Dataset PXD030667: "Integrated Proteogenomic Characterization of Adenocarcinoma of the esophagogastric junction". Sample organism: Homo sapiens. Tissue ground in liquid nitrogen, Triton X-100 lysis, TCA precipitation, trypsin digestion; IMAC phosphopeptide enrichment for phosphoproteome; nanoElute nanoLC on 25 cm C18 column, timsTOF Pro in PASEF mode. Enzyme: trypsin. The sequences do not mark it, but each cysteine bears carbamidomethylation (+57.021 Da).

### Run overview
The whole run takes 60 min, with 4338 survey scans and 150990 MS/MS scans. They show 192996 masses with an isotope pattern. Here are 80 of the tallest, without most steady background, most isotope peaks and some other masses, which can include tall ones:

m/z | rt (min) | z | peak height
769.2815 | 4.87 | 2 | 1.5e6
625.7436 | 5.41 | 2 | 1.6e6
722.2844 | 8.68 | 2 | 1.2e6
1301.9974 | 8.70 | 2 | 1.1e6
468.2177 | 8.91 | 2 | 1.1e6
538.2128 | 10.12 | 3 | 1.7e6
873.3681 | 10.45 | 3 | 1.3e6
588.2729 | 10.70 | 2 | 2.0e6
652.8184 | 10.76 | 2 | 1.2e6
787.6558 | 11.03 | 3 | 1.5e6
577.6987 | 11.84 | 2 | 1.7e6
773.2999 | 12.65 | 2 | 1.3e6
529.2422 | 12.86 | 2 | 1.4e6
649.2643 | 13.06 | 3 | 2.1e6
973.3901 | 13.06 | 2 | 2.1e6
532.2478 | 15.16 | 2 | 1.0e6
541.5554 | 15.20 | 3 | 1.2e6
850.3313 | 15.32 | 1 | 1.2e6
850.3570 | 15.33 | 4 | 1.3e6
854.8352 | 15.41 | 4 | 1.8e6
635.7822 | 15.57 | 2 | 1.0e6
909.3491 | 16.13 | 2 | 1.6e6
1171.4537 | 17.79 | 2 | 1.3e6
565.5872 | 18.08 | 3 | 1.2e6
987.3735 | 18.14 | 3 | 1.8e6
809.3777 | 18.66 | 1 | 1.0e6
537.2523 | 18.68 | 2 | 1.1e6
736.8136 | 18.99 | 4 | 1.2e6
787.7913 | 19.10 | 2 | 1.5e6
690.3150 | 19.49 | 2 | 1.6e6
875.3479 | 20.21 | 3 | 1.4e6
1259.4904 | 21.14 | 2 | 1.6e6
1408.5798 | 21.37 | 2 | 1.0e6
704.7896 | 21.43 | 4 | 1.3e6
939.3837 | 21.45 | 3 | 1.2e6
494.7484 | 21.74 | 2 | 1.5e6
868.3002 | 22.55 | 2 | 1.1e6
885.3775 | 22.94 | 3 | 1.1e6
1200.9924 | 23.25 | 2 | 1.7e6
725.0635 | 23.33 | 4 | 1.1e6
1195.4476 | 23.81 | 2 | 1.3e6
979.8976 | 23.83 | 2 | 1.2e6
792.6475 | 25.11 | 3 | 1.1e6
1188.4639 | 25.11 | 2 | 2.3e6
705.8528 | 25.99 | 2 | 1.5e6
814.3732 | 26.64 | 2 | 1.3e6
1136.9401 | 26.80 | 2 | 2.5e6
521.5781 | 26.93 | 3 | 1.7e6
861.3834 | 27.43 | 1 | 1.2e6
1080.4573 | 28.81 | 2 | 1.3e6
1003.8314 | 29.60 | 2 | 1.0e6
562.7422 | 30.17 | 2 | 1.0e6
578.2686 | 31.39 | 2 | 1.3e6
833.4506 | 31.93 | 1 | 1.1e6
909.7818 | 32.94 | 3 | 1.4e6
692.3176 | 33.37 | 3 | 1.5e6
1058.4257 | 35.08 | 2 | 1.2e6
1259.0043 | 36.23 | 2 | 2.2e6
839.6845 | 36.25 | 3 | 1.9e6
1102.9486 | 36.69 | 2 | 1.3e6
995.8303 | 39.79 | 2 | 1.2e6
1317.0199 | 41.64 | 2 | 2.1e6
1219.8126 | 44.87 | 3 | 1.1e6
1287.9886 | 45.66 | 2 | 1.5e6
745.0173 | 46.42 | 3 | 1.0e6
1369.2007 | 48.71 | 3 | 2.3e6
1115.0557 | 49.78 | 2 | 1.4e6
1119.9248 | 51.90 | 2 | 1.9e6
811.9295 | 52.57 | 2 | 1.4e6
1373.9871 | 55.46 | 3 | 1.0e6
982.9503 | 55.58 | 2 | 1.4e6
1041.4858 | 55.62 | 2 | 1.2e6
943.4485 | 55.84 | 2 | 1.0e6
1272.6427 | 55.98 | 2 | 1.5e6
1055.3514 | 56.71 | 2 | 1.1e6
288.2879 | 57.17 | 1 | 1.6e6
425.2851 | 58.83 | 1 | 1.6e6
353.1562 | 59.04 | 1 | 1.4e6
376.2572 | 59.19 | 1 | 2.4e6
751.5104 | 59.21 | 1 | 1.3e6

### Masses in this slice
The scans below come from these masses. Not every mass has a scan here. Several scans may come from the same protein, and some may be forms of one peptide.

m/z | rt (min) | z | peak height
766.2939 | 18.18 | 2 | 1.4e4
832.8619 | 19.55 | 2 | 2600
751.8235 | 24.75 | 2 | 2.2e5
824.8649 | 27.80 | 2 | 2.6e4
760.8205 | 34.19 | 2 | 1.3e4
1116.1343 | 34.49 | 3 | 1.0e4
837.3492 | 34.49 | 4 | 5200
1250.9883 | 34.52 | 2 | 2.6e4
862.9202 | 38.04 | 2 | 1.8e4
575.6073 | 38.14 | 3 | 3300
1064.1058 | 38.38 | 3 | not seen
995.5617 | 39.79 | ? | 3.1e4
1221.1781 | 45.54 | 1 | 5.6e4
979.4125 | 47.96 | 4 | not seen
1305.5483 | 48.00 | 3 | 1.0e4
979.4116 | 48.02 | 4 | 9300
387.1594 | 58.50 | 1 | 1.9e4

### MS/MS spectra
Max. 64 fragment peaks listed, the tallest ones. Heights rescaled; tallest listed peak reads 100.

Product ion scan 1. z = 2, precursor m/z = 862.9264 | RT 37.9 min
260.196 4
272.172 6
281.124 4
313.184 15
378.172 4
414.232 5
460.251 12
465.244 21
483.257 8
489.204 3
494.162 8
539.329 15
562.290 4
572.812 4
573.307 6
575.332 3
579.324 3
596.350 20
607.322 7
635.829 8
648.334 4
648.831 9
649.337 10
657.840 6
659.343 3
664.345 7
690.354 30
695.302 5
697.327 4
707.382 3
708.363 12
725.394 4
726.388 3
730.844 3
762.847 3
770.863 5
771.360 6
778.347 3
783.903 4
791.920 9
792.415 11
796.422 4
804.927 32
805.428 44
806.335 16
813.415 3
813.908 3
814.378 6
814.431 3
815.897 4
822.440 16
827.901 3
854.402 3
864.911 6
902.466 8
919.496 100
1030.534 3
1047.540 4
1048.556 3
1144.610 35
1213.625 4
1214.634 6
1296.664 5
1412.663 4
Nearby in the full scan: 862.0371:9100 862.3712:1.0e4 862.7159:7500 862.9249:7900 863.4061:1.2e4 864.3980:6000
Candidates:
* ALQTS(ph)PQPPEGPGLPR - 0.99
Source protein: Inositol hexakisphosphate and diphosphoinositol-pentakisphosphate kinase 1 (PPIP5K1, Q6PFW1)
Peaks accounted for: 919.496 y9, 805.428 b8-98, 1144.610 y11, 596.350 y6, 822.440 y8, 806.335 b7, 539.329 y5, 313.184 b3, 460.251 y9(2+), 708.363 b7-98, 483.257 b5-98, 494.162 internal-QTS(ph)P, 902.466 b9-98, 607.322 y12-98(2+), 1214.634 y12-98 13C, 771.360 y14(2+) 13C, 657.840 y13-98(2+), 272.172 y2, 414.232 b4, 770.863 y14(2+), 572.812 y11(2+), 1213.625 y12-98, 725.394 y7, 1047.540 y10, 1412.663 y13, 854.402 parent-17(2+), 707.382 y7-18, 579.324 y6-17, 1030.534 y10-17, 778.347 a7

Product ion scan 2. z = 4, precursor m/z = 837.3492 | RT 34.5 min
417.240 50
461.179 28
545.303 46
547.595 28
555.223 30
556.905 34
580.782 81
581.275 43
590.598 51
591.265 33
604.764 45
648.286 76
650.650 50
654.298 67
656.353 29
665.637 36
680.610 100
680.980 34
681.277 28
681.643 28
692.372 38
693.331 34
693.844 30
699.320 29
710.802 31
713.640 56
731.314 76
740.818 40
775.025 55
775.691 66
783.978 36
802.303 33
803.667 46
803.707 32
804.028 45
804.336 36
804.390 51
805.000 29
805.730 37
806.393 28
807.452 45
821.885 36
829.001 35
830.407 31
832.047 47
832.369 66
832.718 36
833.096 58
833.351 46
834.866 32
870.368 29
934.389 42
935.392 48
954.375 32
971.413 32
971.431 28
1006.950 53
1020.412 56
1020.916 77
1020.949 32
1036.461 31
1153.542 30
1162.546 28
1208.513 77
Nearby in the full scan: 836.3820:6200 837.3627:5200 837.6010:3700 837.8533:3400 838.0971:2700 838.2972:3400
Candidates:
* RPPFNPHGGAEPGADS(ph)AEGDVGDGDGDFGAGVNK - 0.90
Source protein: Matrix metalloproteinase-15 (MMP15, P51511)
Peaks accounted for: 680.610 b20(3+), 580.782 b11(2+), 1208.513 y13, 1020.916 b20(2+) 13C, 731.314 y16-18(2+), 654.298 y14(2+), 833.096 parent-17(4+), 1020.412 b20(2+), 713.640 b21(3+), 417.240 y4, 833.351 parent-17(4+) 13C, 545.303 y6, 604.764 y13(2+), 934.389 b18(2+), 692.372 y7, 693.331 b14(2+), 954.375 b19-17(2+), 1020.949 b21-98(2+), 1036.461 y11, 971.431 b20-98(2+)

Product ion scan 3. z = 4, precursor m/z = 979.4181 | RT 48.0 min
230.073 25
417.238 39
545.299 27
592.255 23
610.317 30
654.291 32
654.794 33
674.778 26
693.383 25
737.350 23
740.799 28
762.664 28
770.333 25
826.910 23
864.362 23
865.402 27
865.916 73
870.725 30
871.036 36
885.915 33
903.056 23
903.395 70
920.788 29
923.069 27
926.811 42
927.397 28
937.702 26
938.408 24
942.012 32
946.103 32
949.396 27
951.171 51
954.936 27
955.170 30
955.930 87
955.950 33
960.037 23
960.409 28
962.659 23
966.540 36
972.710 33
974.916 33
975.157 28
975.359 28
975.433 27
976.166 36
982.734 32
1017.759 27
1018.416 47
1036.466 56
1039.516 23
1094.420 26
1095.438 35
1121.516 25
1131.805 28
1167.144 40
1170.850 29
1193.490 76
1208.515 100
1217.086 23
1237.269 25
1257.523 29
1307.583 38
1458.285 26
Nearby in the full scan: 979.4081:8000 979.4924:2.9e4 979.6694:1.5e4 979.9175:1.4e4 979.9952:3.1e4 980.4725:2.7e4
Against scan 2, the neutral mass is about 568.28 Da heavier. Recurring here: that scan's y4, y6, y11, y13 and y14(2+). Shifted by that mass, divided by the ion's charge: scan 2's b21(3+) to 903.056 (b26(3+) here).
Candidates:
* WPDVARPPFNPHGGAEPGADS(ph)AEGDVGDGDGDFGAGVNK - 0.60
Source protein: Matrix metalloproteinase-15 (MMP15, P51511), if the peptide is right
Peaks accounted for: 1208.515 y13, 903.395 b26(3+) 13C, 1036.466 y11, 417.238 y4, 1307.583 y14, 654.794 y14(2+) 13C, 974.916 parent-18(4+), 654.291 y14(2+), 975.157 parent-17(4+), 960.409 b28(3+), 545.299 y6, 954.936 parent-98(4+), 1017.759 b30(3+), 903.056 b26(3+)

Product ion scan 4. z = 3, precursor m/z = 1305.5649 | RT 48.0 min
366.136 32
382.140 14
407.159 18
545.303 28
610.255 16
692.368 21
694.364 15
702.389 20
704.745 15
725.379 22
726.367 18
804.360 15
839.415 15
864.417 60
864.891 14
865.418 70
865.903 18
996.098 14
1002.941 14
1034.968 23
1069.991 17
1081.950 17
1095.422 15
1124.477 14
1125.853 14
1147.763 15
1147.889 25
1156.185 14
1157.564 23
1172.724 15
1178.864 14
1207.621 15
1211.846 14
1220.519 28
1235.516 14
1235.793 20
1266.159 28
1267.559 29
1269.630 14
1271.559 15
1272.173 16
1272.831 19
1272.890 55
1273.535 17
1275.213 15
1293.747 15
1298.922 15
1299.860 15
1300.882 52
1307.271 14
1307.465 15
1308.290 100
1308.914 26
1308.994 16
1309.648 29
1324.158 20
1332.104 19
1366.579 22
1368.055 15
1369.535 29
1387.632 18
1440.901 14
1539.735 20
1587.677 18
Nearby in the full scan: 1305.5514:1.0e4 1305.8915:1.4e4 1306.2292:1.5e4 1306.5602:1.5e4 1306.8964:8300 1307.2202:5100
Candidates:
* WPDVARPPFNPHGGAEPGADS(ph)AEGDVGDGDGDFGAGVNK - 0.60
Source protein: Matrix metalloproteinase-15 (MMP15, P51511), if the peptide is right
Peaks accounted for: 864.417 y9, 1272.890 parent-98(3+), 545.303 y6, 1034.968 b20(2+), 725.379 b6, 692.368 y7, 1299.860 parent-17(3+), 1368.055 y29(2+)

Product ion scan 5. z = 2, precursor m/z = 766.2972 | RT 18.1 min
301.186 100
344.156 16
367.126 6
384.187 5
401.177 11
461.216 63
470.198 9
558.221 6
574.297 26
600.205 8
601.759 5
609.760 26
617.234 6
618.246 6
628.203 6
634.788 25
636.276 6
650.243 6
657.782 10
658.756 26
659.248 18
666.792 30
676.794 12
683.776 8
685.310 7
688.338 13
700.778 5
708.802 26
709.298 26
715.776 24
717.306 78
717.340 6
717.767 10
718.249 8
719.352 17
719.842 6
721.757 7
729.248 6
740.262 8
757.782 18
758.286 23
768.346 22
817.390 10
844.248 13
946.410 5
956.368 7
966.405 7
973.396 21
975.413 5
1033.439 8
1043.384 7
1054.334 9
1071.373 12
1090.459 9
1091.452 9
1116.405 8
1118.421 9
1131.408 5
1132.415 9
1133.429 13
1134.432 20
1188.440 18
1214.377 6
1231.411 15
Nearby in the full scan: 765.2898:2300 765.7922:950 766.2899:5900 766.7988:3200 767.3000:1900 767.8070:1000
Candidates:
* TNQGS(ph)M(ox)ENLCPGK - 0.99
Source protein: Inositol hexakisphosphate and diphosphoinositol-pentakisphosphate kinase 1 (PPIP5K1, Q6PFW1)
Peaks accounted for: 301.186 y3, 717.306 parent-98(2+), 461.216 y4, 666.792 y12-98(2+), 609.760 y11-98(2+), 658.756 y11(2+), 574.297 y5, 715.776 y12(2+), 758.286 parent-17(2+) 13C, 973.396 b9-98, 1188.440 y10, 757.782 parent-17(2+), 344.156 b3, 1231.411 b10, 688.338 y6, 1133.429 b10-98, 844.248 b7, 1071.373 b9, 401.177 b4, 817.390 y7, 470.198 b5-98, 1054.334 b9-17, 1090.459 y10-98, 683.776 y12-64(2+), 1033.439 y9-98, 1043.384 a9, 650.243 y11-17(2+), 1214.377 b10-17, 617.234 b6-98, 1131.408 y9, 946.410 y8-18

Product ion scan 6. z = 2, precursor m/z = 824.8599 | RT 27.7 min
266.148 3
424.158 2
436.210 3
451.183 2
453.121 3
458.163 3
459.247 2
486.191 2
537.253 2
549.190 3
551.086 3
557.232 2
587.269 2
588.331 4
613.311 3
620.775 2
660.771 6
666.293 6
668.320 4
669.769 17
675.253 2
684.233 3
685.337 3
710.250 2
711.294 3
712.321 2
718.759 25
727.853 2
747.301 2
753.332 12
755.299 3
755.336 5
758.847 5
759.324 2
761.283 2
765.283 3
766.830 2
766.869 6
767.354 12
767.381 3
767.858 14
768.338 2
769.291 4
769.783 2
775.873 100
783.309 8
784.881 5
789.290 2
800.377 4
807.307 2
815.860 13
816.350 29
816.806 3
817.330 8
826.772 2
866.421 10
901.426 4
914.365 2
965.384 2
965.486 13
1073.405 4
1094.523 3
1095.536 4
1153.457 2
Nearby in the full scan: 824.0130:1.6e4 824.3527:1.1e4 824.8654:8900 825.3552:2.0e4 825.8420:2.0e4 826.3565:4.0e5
Candidates:
* KAGS(ph)MEVLSETSSSR - 0.99
Source protein: Inositol hexakisphosphate and diphosphoinositol-pentakisphosphate kinase 1 (PPIP5K1, Q6PFW1)
Peaks accounted for: 775.873 parent-98(2+), 816.350 parent-17(2+), 815.860 parent-18(2+), 965.486 y9, 753.332 y7, 866.421 y8, 783.309 b7, 666.293 y6, 684.233 b6, 685.337 b7-98, 1094.523 y10, 765.283 b7-18, 436.210 y4, 537.253 y5, 424.158 b4

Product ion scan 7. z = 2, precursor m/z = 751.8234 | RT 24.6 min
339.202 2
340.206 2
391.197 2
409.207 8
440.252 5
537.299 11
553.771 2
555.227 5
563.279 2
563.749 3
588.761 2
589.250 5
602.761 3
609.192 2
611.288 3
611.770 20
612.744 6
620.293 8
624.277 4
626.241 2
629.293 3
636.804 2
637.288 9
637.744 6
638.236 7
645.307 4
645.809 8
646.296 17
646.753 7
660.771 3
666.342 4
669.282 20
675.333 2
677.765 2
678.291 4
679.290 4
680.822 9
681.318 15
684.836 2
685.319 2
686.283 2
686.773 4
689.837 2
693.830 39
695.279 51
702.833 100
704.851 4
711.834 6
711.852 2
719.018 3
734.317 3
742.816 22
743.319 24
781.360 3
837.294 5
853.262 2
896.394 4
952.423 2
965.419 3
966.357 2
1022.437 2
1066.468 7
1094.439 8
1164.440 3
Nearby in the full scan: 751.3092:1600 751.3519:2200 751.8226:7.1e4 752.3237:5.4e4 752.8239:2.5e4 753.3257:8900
Candidates:
* LPQTS(ph)DDEKKDF - 0.95
Source protein: SRA stem-loop-interacting RNA-binding protein, mitochondrial (SLIRP, Q9GZT3)
Peaks accounted for: 702.833 parent-98(2+), 695.279 y11(2+), 743.319 parent-17(2+), 742.816 parent-18(2+), 669.282 b11(2+), 611.770 b10(2+), 646.296 y11-98(2+), 537.299 y4, 620.293 b11-98(2+), 409.207 y3, 1094.439 b9, 638.236 y10-17(2+), 1066.468 y9-98, 646.753 y10(2+), 637.744 y10-18(2+), 837.294 b7, 440.252 b4, 686.773 y11-17(2+), 666.342 y5, 896.394 y7, 660.771 b11-17(2+), 1164.440 y9, 781.360 y6, 602.761 b10-18(2+), 965.419 y8-98, 339.202 b3, 686.283 y11-18(2+), 609.192 internal-PQTS(ph)D, 391.197 y3-18

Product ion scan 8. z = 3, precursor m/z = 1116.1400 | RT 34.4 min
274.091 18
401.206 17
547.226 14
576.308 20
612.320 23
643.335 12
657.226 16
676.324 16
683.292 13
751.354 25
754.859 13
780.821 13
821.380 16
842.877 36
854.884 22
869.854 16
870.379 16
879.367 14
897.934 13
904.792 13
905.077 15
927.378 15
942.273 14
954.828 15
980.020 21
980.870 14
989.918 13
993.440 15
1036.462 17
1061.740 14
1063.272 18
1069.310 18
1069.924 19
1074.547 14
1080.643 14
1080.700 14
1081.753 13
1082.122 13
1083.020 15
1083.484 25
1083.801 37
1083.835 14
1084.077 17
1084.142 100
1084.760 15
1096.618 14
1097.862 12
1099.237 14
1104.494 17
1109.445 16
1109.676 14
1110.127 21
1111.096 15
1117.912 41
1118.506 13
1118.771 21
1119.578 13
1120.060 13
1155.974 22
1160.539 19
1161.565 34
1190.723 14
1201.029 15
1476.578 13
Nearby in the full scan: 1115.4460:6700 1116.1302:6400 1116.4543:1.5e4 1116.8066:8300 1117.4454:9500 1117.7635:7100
Candidates:
* RPPFNPHGGAEPGADS(ph)AEGDVGDGDGDFGAGVNK - 0.60
Source protein: Matrix metalloproteinase-15 (MMP15, P51511), if the peptide is right
Peaks accounted for: 1083.484 parent-98(3+), 612.320 b5, 1155.974 b23(2+), 1110.127 parent-18(3+), 1160.539 b11, 1069.924 b21(2+), 1036.462 y11, 869.854 b17(2+), 1109.445 y24-98(2+)

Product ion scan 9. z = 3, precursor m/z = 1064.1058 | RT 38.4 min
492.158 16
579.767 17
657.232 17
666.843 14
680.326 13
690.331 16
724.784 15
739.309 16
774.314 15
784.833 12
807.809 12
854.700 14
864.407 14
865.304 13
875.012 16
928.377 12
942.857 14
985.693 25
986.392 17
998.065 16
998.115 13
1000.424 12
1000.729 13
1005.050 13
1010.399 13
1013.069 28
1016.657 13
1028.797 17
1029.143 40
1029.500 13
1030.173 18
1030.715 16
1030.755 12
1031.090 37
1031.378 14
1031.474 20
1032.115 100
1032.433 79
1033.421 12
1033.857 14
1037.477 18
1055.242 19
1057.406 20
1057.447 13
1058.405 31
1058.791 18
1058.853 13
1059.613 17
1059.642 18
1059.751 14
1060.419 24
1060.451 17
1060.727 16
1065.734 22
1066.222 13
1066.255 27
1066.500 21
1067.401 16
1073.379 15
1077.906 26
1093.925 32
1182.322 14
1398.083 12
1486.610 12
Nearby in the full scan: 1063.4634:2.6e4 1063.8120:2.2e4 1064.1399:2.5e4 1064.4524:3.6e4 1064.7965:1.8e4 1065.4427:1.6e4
Candidates:
* PPFNPHGGAEPGADS(ph)AEGDVGDGDGDFGAGVNK - 0.60
Source protein: Matrix metalloproteinase-15 (MMP15, P51511), if the peptide is right
Peaks accounted for: 1093.925 y23(2+), 1058.405 parent-17(3+), 1077.906 b22(2+), 579.767 b12(2+), 690.331 b6, 864.407 y9, 1057.447 b23-98(2+)

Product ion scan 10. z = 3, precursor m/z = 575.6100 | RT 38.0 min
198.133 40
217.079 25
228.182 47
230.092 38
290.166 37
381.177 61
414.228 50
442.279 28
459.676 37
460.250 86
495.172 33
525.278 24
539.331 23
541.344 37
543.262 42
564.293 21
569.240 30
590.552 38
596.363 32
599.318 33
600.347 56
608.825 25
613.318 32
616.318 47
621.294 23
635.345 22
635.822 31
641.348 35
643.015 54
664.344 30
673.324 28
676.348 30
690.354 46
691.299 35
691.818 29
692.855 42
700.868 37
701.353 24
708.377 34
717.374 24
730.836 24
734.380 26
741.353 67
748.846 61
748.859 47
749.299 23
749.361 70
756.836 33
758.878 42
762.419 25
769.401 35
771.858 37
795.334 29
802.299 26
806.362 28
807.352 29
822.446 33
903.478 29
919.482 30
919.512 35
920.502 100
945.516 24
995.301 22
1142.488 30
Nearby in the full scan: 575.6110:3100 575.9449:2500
The same neutral mass as scan 1, at another charge and at about the same time. Recurring here: that scan's b4, y5, y6, y8, y9 and y9(2+).
Candidates:
* ALQTS(ph)PQPPEGPGLPR - 0.75
* ALQT(ph)SPQPPEGPGLPR - 0.10
Source protein: Inositol hexakisphosphate and diphosphoinositol-pentakisphosphate kinase 1 (PPIP5K1, Q6PFW1)
Peaks accounted for (best match): 460.250 y9(2+), 414.228 b4, 290.166 y6-17(2+), 919.512 y9, 708.377 b7-98, 822.446 y8, 596.363 y6, 442.279 y4, 539.331 y5, 564.293 y11-17(2+)

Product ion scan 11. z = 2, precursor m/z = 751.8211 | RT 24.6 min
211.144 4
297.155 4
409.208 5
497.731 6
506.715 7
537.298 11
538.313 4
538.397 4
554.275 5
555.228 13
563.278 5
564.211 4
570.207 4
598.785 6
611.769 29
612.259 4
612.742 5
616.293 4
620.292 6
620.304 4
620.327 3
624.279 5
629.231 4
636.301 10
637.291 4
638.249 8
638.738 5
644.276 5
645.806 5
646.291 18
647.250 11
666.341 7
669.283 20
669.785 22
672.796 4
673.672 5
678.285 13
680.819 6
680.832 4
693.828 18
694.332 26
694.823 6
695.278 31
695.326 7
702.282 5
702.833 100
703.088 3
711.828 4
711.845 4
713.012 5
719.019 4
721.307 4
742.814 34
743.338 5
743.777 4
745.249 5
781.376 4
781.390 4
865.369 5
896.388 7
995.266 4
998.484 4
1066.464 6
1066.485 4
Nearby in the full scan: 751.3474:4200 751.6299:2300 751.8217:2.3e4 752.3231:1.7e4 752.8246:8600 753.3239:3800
The same precursor as scan 7 and at about the same time. Shared peaks include scan 7's b10(2+), b11(2+), y3, y4, y5, y6, y7 and y11(2+).
Candidates:
* LPQTS(ph)DDEKKDF - 0.70
* LPQT(ph)SDDEKKDF - 0.25
Source protein: SRA stem-loop-interacting RNA-binding protein, mitochondrial (SLIRP, Q9GZT3)
Peaks accounted for (best match): 702.833 parent-98(2+), 742.814 parent-18(2+), 695.278 y11(2+), 611.769 b10(2+), 669.785 b11(2+) 13C, 669.283 b11(2+), 646.291 y11-98(2+), 537.298 y4, 638.249 y10-17(2+), 666.341 y5, 896.388 y7, 620.292 b11-98(2+), 1066.464 y9-98, 409.208 y3, 211.144 b2, 781.376 y6

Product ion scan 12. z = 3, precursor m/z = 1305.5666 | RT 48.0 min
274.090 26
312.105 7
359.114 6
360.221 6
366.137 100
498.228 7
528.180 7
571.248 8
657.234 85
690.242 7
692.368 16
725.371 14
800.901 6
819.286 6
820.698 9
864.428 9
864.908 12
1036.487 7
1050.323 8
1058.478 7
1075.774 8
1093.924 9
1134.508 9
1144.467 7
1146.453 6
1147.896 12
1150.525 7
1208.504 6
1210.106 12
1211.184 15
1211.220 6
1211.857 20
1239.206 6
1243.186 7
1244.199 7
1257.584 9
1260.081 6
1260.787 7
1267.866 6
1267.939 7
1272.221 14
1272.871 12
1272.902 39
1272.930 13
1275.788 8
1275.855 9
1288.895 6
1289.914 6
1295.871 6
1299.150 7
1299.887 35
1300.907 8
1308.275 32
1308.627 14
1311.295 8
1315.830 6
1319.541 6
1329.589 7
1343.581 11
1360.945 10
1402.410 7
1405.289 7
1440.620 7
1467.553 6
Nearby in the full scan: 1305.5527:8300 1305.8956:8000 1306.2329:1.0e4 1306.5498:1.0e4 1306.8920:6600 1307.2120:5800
Candidates:
* WPDVARPPFNPHGGAEPGADS(ph)AEGDVGDGDGDFGAGVNK - 0.60
Source protein: Matrix metalloproteinase-15 (MMP15, P51511), if the peptide is right
Peaks accounted for: 1272.902 parent-98(3+), 1299.887 parent-17(3+), 692.368 y7, 1211.184 y37(3+), 725.371 b6, 864.908 b16(2+), 1093.924 y23(2+), 864.428 y9, 498.228 b4, 1036.487 y11, 1208.504 y13, 1319.541 y28(2+), 360.221 y3

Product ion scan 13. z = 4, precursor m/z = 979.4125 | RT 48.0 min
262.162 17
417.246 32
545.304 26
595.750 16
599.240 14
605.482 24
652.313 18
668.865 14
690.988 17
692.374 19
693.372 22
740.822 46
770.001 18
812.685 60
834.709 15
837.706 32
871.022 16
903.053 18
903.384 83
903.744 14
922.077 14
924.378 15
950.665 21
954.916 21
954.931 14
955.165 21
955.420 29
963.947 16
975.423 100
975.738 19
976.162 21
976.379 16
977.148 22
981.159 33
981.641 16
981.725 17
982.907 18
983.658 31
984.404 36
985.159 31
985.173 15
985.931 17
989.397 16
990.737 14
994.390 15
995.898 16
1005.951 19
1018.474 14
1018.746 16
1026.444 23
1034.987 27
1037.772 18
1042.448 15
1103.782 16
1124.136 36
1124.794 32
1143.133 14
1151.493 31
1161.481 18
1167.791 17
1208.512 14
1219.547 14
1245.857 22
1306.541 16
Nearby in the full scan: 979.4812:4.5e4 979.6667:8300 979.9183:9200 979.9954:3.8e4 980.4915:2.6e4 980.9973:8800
Compared with scan 2, this peptide measures about 568.25 Da heavier. Shared peaks include that scan's y4, y6, y7 and y13. Moved by the same mass, divided by the ion's charge: scan 2's b21(3+) to 903.053 (b26(3+) here).
Candidates:
* WPDVARPPFNPHGGAEPGADS(ph)AEGDVGDGDGDFGAGVNK - 0.60
Source protein: Matrix metalloproteinase-15 (MMP15, P51511), if the peptide is right
Peaks accounted for: 812.685 b23(3+), 1124.136 b33(3+), 417.246 y4, 1151.493 y12, 1034.987 b20(2+), 545.304 y6, 692.374 y7, 903.053 b26(3+), 595.750 y13-18(2+), 922.077 b27(3+), 1143.133 b34(3+), 1208.512 y13, 954.931 parent-98(4+), 1018.474 y11-18

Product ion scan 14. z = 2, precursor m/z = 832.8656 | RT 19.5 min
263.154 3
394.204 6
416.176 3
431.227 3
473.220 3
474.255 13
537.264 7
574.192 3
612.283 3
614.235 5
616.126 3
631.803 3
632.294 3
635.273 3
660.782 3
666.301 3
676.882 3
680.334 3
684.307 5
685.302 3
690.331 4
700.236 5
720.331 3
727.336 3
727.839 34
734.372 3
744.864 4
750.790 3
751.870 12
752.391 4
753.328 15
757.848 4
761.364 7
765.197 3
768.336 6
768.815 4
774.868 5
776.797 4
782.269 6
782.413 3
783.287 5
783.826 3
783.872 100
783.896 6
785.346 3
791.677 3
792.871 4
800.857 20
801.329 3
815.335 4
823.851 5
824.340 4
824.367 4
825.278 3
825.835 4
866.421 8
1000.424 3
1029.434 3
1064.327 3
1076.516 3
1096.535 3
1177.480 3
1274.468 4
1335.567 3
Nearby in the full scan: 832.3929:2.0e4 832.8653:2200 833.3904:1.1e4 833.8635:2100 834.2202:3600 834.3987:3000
Compared with scan 6, this peptide measures about 16.01 Da heavier. The peaks in common include scan 6's y5, y6, y7 and y8. Moved by the same mass: that scan's b6 to 700.236.
Candidates:
* KAGS(ph)M(ox)EVLSETSSSR - 0.99
Source protein: Inositol hexakisphosphate and diphosphoinositol-pentakisphosphate kinase 1 (PPIP5K1, Q6PFW1)
Peaks accounted for: 783.872 parent-98(2+), 753.328 y7, 866.421 y8, 537.264 y5, 782.269 b7-17, 700.236 b6, 823.851 parent-18(2+), 684.307 y13-98(2+), 824.340 parent-17(2+), 768.815 y14(2+), 473.220 b5-98, 612.283 y11-18(2+), 1076.516 y10-18, 666.301 y6

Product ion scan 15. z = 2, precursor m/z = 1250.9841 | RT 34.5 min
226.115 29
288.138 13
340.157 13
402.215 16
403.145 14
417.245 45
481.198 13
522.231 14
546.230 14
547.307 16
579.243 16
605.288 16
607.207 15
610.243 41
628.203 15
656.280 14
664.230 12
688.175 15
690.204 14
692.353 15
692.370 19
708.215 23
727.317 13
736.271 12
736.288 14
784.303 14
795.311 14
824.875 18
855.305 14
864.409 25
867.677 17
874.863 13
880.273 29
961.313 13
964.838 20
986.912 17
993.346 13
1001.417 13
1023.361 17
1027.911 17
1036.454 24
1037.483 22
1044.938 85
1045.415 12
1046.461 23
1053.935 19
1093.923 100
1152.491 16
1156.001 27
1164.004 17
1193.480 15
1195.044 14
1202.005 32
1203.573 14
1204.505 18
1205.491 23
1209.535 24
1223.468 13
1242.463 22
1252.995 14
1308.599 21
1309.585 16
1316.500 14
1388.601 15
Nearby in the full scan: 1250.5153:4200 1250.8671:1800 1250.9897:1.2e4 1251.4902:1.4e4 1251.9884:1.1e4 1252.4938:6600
Against scan 2, the neutral mass is about 845.41 Da lighter. Shared peaks include that scan's y4, y7 and y11.
Candidates:
* GGAEPGADS(ph)AEGDVGDGDGDFGAGVNK - 0.90
Source protein: Matrix metalloproteinase-15 (MMP15, P51511)
Peaks accounted for: 1093.923 y23(2+), 1044.938 y23-98(2+), 417.245 y4, 1202.005 parent-98(2+), 226.115 internal-PGA, 864.409 y9, 1036.454 y11, 1242.463 parent-17(2+), 692.370 y7, 522.231 b7-18, 874.863 y19-98(2+), 1045.415 y22(2+)

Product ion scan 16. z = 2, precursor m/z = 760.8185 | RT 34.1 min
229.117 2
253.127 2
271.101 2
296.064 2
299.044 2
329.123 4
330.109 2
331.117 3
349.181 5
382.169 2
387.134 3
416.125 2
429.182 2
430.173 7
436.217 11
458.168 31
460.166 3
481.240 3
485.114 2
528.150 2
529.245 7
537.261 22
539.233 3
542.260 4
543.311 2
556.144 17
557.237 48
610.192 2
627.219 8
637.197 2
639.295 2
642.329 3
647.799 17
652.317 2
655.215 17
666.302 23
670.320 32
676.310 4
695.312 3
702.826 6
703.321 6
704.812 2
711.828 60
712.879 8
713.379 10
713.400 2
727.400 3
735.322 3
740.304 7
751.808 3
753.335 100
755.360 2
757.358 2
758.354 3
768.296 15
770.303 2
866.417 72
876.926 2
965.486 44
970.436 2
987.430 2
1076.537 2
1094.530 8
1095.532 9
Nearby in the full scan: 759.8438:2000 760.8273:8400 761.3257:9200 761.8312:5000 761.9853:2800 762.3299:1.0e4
Against scan 6, this peptide measures about 128.08 Da lighter. The peaks in common include scan 6's y4, y5, y6, y7, y8, y9 and y10. Shifted by that mass: scan 6's b6 to 556.144 (b5 here), b7 to 655.215 (b6 here).
Candidates:
* AGS(ph)MEVLSETSSSR - 0.99
Source protein: Inositol hexakisphosphate and diphosphoinositol-pentakisphosphate kinase 1 (PPIP5K1, Q6PFW1)
Peaks accounted for: 753.335 y7, 866.417 y8, 711.828 parent-98(2+), 557.237 b6-98, 965.486 y9, 670.320 b7-98, 458.168 b5-98, 666.302 y6, 537.261 y5, 556.144 b5, 647.799 y12-98(2+), 655.215 b6, 768.296 b7, 436.217 y4, 1095.532 y10 13C, 1094.530 y10, 627.219 a6, 740.304 a7, 349.181 y3, 329.123 b4-98, 676.310 y13-98(2+), 751.808 parent-18(2+), 735.322 y7-18, 229.117 internal-EV, 296.064 b3, 299.044 internal-S(ph)M, 757.358 b8-98, 637.197 b6-18, 528.150 a5

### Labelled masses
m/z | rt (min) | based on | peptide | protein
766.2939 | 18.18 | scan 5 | TNQGS(ph)M(ox)ENLCPGK | PPIP5K1
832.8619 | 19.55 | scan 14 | KAGS(ph)M(ox)EVLSETSSSR | PPIP5K1
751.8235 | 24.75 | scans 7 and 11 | LPQTS(ph)DDEKKDF | SLIRP
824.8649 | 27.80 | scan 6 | KAGS(ph)MEVLSETSSSR | PPIP5K1
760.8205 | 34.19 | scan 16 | AGS(ph)MEVLSETSSSR | PPIP5K1
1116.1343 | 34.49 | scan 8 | RPPFNPHGGAEPGADS(ph)AEGDVGDGDGDFGAGVNK (uncertain) | MMP15, if the peptide is right
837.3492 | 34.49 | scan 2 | RPPFNPHGGAEPGADS(ph)AEGDVGDGDGDFGAGVNK | MMP15
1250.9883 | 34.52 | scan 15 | GGAEPGADS(ph)AEGDVGDGDGDFGAGVNK | MMP15
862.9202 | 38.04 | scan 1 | ALQTS(ph)PQPPEGPGLPR | PPIP5K1
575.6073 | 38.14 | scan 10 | ALQTS(ph)PQPPEGPGLPR (site uncertain) | PPIP5K1
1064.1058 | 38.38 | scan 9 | PPFNPHGGAEPGADS(ph)AEGDVGDGDGDFGAGVNK (uncertain) | MMP15, if the peptide is right
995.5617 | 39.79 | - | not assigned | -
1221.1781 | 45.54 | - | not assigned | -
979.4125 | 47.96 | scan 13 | WPDVARPPFNPHGGAEPGADS(ph)AEGDVGDGDGDFGAGVNK (uncertain) | MMP15, if the peptide is right
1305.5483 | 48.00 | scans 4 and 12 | WPDVARPPFNPHGGAEPGADS(ph)AEGDVGDGDGDFGAGVNK (uncertain) | MMP15, if the peptide is right
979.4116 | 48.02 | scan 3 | WPDVARPPFNPHGGAEPGADS(ph)AEGDVGDGDGDFGAGVNK (uncertain) | MMP15, if the peptide is right
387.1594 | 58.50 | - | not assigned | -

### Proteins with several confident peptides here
- Scans 1, 5, 6, 10, 14 and 16: 4 peptides of Inositol hexakisphosphate and diphosphoinositol-pentakisphosphate kinase 1 (PPIP5K1, Q6PFW1). These scans cover residues 940-952, 960-975 and 984-998 of its 1433 residues.
- Scans 2 and 15: 2 peptides of Matrix metalloproteinase-15 (MMP15, P51511). These scans cover residues 574-607 of its 669 residues. Scans 3, 4, 8, 9, 12 and 13 may belong here too.